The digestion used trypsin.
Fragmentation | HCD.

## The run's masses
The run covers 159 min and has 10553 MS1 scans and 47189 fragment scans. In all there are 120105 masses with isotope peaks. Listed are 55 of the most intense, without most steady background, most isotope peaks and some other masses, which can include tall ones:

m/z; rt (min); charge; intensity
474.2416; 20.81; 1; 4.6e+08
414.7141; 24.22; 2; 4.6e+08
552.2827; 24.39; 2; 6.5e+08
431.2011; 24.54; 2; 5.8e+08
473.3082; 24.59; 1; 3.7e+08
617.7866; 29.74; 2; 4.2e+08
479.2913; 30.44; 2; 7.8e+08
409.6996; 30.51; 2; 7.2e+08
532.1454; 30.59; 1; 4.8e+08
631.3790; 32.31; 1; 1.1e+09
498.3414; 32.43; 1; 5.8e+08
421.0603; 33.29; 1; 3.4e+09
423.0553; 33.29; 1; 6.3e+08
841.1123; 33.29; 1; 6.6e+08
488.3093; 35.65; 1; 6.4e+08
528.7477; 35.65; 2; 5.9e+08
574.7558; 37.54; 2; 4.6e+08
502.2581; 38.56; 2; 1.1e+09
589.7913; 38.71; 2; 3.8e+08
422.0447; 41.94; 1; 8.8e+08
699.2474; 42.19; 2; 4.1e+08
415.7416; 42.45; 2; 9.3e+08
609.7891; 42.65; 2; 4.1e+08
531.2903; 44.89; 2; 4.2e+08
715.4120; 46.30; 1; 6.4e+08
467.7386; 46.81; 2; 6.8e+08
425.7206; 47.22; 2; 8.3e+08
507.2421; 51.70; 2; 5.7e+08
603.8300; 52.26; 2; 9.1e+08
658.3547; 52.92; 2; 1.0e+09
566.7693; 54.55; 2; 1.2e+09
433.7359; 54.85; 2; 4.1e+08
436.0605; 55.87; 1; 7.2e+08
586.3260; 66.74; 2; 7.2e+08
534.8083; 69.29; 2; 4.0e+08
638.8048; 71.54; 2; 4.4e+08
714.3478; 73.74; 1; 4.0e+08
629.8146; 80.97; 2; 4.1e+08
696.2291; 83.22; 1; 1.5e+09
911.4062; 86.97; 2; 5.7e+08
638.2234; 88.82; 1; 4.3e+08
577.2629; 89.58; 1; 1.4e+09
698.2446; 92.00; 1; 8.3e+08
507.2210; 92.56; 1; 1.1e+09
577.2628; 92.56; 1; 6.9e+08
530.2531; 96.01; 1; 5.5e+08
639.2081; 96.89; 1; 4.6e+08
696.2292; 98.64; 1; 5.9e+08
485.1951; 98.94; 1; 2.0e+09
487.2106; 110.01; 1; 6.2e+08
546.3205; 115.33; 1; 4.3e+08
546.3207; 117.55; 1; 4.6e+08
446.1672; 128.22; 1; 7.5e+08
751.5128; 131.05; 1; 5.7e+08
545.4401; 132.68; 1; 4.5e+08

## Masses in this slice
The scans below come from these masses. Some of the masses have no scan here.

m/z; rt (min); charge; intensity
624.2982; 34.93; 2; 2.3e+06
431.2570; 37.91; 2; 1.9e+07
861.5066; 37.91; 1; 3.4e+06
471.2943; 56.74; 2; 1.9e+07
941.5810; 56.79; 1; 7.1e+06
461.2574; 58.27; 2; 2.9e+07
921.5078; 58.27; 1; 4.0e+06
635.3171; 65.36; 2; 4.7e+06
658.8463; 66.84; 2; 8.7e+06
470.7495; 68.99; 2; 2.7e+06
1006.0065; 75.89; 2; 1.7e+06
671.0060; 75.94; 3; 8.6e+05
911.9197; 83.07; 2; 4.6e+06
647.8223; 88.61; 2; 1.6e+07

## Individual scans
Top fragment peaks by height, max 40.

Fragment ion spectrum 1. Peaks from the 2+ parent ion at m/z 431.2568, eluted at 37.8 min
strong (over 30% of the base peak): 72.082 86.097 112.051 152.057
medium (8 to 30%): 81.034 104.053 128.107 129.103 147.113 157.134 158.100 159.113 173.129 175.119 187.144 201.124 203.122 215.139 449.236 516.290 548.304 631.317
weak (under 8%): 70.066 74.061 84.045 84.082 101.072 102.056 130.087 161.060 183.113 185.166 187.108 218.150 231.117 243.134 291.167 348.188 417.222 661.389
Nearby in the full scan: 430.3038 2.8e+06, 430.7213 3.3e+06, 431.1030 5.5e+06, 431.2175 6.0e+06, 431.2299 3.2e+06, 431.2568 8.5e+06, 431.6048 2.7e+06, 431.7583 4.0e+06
Fragment matches: y1 +K at 147.113 | y3 +GS at 291.167 | y4 +G at 348.188 | y5 +T at 449.236 | y6 +V at 548.304 | y7 +I at 661.389 | b2 +VT at 201.124 | y1-H2O at 129.103 | y1-NH3 at 130.087 | b2-H2O at 183.113 | a2 at 173.129 | internal TI-CO at 187.144 | internal TI at 215.139 | V immonium at 72.082 | T immonium at 74.061 | K-NH3 immonium at 84.082 | L/I immonium at 86.097
Interpretation: VTIVTGGSK
Confidence: high, 99%

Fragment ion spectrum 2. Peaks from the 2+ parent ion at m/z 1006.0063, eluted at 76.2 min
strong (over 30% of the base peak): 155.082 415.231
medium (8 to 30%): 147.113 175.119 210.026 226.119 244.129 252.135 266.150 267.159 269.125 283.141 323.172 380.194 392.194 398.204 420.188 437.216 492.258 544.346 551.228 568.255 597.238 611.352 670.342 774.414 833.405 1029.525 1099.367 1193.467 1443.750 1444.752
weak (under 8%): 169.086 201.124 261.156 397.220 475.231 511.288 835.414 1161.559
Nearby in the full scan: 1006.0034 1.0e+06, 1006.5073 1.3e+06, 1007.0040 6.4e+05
Fragment matches: y1 +K at 147.113 | y2 +N at 261.156 | y4 +PG at 415.231 | y6 +PV at 611.352 | b2 +GP at 155.082 | b3 +P at 252.135 | b4 +A at 323.172 | b5 +N at 437.216 | b6 +M at 568.255 | y2-NH3 at 244.129 | y4-H2O at 397.220 | y4-NH3 at 398.204 | b5-NH3 at 420.188 | b6-NH3 at 551.228 | internal PPA at 266.150 | internal PGN at 269.125 | internal PAN at 283.141 | internal PPAN at 380.194
Interpretation: GPPANMPGVNSVEFPVPGNK with an M+3 precursor
Confidence: fairly high, 85%
Runners-up: GPPANMPGVN[Deamidated]SVEFPVPGNK with an M+2 precursor, very low, 5%
Either deamidation, or the instrument picked a heavier isotope.

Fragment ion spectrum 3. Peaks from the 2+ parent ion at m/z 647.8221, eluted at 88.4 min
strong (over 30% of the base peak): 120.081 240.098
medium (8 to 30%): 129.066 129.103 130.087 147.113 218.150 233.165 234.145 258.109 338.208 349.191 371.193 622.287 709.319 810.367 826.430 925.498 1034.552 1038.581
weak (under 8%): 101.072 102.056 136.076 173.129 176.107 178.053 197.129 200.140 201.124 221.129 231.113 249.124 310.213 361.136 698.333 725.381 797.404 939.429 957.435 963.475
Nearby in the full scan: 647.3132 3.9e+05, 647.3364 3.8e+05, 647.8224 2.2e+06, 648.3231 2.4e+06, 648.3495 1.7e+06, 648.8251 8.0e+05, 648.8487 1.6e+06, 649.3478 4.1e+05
Fragment matches: y1 +K at 147.113 | y2 +A at 218.150 | y6 at 622.287 | y7 +S at 709.319 | y8 +T at 810.367 | y9 +F at 957.435 | b3 +[Gln->pyro-Glu]-QLL at 338.208 | y1-H2O at 129.103 | y1-NH3 at 130.087 | y2-H2O at 200.140 | y2-NH3 at 201.124 | y9-H2O at 939.429 | a2 at 197.129 | a3 at 310.213 | internal GA at 129.066 | internal FT-CO at 221.129 | internal FT-H2O at 231.113 | internal GAE-H2O at 240.098 | internal FT at 249.124 | internal GAE at 258.109 | Q immonium at 101.072 | E immonium at 102.056 | F immonium at 120.081
Interpretation: [Gln->pyro-Glu]-QLLFTSGAEM[Oxidation]AK
Confidence: high, 99%

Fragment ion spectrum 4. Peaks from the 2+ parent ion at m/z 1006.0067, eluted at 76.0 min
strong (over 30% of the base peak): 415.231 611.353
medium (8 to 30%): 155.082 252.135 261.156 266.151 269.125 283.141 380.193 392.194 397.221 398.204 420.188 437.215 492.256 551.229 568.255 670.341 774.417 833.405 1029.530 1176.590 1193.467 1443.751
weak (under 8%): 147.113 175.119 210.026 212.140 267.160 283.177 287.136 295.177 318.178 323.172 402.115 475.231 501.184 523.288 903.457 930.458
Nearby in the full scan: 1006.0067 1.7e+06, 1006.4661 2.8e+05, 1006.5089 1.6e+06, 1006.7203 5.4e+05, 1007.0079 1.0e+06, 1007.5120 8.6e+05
Fragment matches: y1 +K at 147.113 | y2 +N at 261.156 | y3 +G at 318.178 | y4 +P at 415.231 | y6 +PV at 611.353 | b2 +GP at 155.082 | b3 +P at 252.135 | b4 +A at 323.172 | b5 +N at 437.215 | b6 +M at 568.255 | y4-H2O at 397.221 | y4-NH3 at 398.204 | b5-NH3 at 420.188 | b6-NH3 at 551.229 | a4 at 295.177 | internal PPA at 266.151 | internal PGN at 269.125 | internal PAN at 283.141 | internal PPAN at 380.193
Interpretation: GPPANMPGVNSVEFPVPGNK with an M+3 precursor
Confidence: fairly high, 95%

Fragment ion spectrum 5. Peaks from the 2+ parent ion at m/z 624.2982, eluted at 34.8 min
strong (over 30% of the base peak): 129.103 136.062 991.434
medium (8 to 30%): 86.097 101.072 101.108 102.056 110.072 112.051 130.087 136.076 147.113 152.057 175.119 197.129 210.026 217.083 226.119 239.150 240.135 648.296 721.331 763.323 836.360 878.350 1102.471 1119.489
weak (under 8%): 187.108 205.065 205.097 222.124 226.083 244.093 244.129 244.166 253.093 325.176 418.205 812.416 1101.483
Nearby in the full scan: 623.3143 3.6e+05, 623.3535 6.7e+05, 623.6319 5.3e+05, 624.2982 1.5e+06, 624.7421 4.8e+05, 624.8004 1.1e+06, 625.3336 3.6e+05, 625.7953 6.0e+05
Fragment matches: y1 +R at 175.119 | y3 +NE at 418.205 | y5 +TE at 648.296 | y6 +D at 763.323 | y7 +D at 878.350 | y8 +L at 991.434 | y9 +Q at 1119.489 | y9-H2O at 1101.483 | y9-NH3 at 1102.471 | b2-H2O at 239.150 | b2-NH3 at 240.135 | a1 at 101.108 | L/I immonium at 86.097 | Q immonium at 101.072 | E immonium at 102.056
Interpretation: KQLDDTENER
Confidence: high, 99%

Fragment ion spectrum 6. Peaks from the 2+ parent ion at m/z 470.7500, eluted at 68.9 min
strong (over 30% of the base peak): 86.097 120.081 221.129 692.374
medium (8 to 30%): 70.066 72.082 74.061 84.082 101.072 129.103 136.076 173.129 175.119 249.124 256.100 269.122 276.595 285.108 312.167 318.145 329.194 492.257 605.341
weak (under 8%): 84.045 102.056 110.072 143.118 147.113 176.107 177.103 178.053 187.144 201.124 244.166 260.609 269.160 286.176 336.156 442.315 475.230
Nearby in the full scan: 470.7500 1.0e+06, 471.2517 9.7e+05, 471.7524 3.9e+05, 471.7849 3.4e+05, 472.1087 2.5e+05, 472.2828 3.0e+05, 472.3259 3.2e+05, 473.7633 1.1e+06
Fragment matches: y1 +R at 175.119 | y3 +PG at 329.194 | y4 +Y at 492.257 | y5 +I at 605.341 | y6 +S at 692.374 | b2 +TF at 249.124 | b3 +S at 336.156 | y3-NH3 at 312.167 | y4-NH3 at 475.230 | b3-H2O at 318.145 | a1 at 74.061 | a2 at 221.129 | internal SI-CO at 173.129 | internal SI at 201.124 | P immonium at 70.066 | L/I immonium at 86.097 | F immonium at 120.081 | Y immonium at 136.076
Interpretation: TFSIYPGR
Confidence: high, 99%

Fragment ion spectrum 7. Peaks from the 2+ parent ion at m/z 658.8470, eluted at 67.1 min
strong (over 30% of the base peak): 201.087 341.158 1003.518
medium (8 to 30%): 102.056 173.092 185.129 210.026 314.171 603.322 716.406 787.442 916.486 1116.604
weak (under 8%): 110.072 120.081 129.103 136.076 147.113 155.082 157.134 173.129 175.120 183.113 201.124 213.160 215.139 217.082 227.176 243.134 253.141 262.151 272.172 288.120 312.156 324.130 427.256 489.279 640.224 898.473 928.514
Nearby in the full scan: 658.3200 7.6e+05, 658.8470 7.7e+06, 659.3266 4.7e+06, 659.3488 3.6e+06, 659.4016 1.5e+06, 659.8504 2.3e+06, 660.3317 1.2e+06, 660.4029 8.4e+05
Fragment matches: y1 +R at 175.120 | y2 +S at 262.151 | y4 +QV at 489.279 | y5 +N at 603.322 | y6 +L at 716.406 | y7 +A at 787.442 | y8 +E at 916.486 | y9 +S at 1003.518 | y10 +L at 1116.604 | b2 +AE at 201.087 | b3 +L at 314.171 | y8-H2O at 898.473 | a2 at 173.092 | internal AL-CO at 157.134 | internal LS-CO at 173.129 | internal LS-H2O at 183.113 | internal AL at 185.129 | internal LS at 201.124 | internal EL-CO at 215.139 | internal SE at 217.082 | internal EL at 243.134 | internal SEA at 288.120 | E immonium at 102.056
Interpretation: AELSEALNQVSR
Confidence: high, 99%

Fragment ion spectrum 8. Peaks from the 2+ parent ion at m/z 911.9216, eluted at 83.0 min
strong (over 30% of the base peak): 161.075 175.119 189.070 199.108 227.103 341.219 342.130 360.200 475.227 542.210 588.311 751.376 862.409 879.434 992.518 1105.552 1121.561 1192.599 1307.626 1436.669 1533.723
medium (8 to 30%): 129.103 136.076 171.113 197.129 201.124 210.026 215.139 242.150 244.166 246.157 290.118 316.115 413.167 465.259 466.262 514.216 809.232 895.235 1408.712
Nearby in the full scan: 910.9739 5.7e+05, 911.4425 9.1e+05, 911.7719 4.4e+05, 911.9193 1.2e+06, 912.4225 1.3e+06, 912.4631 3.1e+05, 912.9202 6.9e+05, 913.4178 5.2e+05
Fragment matches: y1 +R at 175.119 | y2 +A at 246.157 | y3 +N at 360.200 | y4 +D at 475.227 | y5 +L at 588.311 | y6 +Y at 751.376 | y7 +Q at 879.434 | y8 +L at 992.518 | y9 +E at 1121.561 | y10 +A at 1192.599 | y11 +D at 1307.626 | y12 +E at 1436.669 | y13 +P at 1533.723 | b2 +GM at 189.070 | b3 +T at 290.118 | y7-NH3 at 862.409 | a2 at 161.075 | internal TP-CO at 171.113 | internal TP at 199.108 | internal PE at 227.103 | internal LQ at 242.150 | internal EDA at 316.115 | internal PED at 342.130 | internal PEDA at 413.167 | internal PEDAE at 542.210 | Y immonium at 136.076
Interpretation: GMTPEDAELQYLDNAR
Confidence: high, 99%

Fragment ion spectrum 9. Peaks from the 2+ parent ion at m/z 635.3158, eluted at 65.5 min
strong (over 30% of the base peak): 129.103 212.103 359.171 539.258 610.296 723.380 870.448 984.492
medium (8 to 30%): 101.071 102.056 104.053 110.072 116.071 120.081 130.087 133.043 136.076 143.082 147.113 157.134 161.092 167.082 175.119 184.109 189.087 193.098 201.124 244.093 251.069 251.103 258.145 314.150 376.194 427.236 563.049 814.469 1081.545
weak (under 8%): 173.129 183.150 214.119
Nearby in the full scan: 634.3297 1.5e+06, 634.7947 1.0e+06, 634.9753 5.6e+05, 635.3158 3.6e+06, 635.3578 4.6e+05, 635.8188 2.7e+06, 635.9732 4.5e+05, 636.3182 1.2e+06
Fragment matches: y1 +R at 175.119 | y3 +SN at 376.194 | y4 +Y at 539.258 | y5 +A at 610.296 | y6 +I at 723.380 | y7 +F at 870.448 | y8 +N at 984.492 | y9 +P at 1081.545 | b2 +ST at 189.087 | y3-NH3 at 359.171 | a2 at 161.092 | a3 at 258.145 | internal PN-CO at 184.109 | internal PN at 212.103 | internal YS at 251.103 | F immonium at 120.081 | Y immonium at 136.076
Interpretation: STPNFIAYSNR
Confidence: high, 99%

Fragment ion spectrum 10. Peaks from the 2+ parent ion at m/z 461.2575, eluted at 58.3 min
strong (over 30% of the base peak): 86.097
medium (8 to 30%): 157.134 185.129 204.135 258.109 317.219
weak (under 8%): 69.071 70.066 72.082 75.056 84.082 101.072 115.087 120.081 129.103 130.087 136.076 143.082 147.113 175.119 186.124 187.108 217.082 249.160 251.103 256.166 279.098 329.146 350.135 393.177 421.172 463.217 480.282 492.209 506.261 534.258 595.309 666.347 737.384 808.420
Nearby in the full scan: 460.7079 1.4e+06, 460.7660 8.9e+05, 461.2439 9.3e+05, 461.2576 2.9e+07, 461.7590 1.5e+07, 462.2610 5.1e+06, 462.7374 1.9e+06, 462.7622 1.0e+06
Fragment matches: y1 +K at 147.113 | y2 +G at 204.135 | y3 +I at 317.219 | y4 +Y at 480.282 | y5 +D at 595.309 | y6 +A at 666.347 | y7 +A at 737.384 | y8 +A at 808.420 | b2 +IA at 185.129 | b3 +A at 256.166 | y1-H2O at 129.103 | y1-NH3 at 130.087 | y2-H2O at 186.124 | y2-NH3 at 187.108 | a2 at 157.134 | internal AA-CO at 115.087 | internal AA at 143.082 | internal DY-CO at 251.103 | internal AAD at 258.109 | internal DY at 279.098 | internal AAAD at 329.146 | internal ADY at 350.135 | internal AADY at 421.172 | internal ADYI at 463.217 | K-NH3 immonium at 84.082 | L/I immonium at 86.097 | Y immonium at 136.076
Interpretation: IAAADYIGK
Confidence: high, 99%

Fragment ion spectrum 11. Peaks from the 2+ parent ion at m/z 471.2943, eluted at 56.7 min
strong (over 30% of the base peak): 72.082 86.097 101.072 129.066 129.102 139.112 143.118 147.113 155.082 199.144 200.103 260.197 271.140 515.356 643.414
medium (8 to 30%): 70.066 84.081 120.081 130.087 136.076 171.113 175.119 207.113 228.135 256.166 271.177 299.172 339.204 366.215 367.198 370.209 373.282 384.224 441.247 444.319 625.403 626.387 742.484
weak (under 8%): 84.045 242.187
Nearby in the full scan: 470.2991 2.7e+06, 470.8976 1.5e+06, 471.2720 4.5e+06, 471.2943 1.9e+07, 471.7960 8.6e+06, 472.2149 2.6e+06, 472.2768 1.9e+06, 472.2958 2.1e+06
Fragment matches: y1 +K at 147.113 | y2 +L at 260.197 | y3 +I at 373.282 | y4 +A at 444.319 | y5 +A at 515.356 | y6 +Q at 643.414 | y7 +V at 742.484 | b2 +GA at 129.066 | b3 +A at 200.103 | b4 +V at 299.172 | y1-H2O at 129.102 | y1-NH3 at 130.087 | y2-H2O at 242.187 | y6-NH3 at 626.387 | a2 at 101.072 | a4 at 271.177 | internal AV-CO at 143.118 | internal AV at 171.113 | internal VQ at 228.135 | internal AAI at 256.166 | internal QAA at 271.140 | internal AAVQ at 370.209 | internal QAAI at 384.224 | V immonium at 72.082 | Q-NH3 immonium at 84.045 | K-NH3 immonium at 84.081 | L/I immonium at 86.097
Interpretation: GAAVQAAILK
Confidence: high, 99%

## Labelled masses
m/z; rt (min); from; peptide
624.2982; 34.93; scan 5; KQLDDTENER
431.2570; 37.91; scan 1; VTIVTGGSK
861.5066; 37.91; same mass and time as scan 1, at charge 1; VTIVTGGSK
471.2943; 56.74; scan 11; GAAVQAAILK
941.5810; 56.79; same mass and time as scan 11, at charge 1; GAAVQAAILK
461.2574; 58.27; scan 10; IAAADYIGK
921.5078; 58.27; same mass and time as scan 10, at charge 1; IAAADYIGK
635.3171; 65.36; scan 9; STPNFIAYSNR
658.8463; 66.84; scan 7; AELSEALNQVSR
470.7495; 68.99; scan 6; TFSIYPGR
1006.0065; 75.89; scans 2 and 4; GPPANMPGVNSVEFPVPGNK with an M+3 precursor
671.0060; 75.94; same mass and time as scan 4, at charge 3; GPPANMPGVNSVEFPVPGNK with an M+3 precursor
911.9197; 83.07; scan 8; GMTPEDAELQYLDNAR
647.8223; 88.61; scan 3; [Gln->pyro-Glu]-QLLFTSGAEM[Oxidation]AK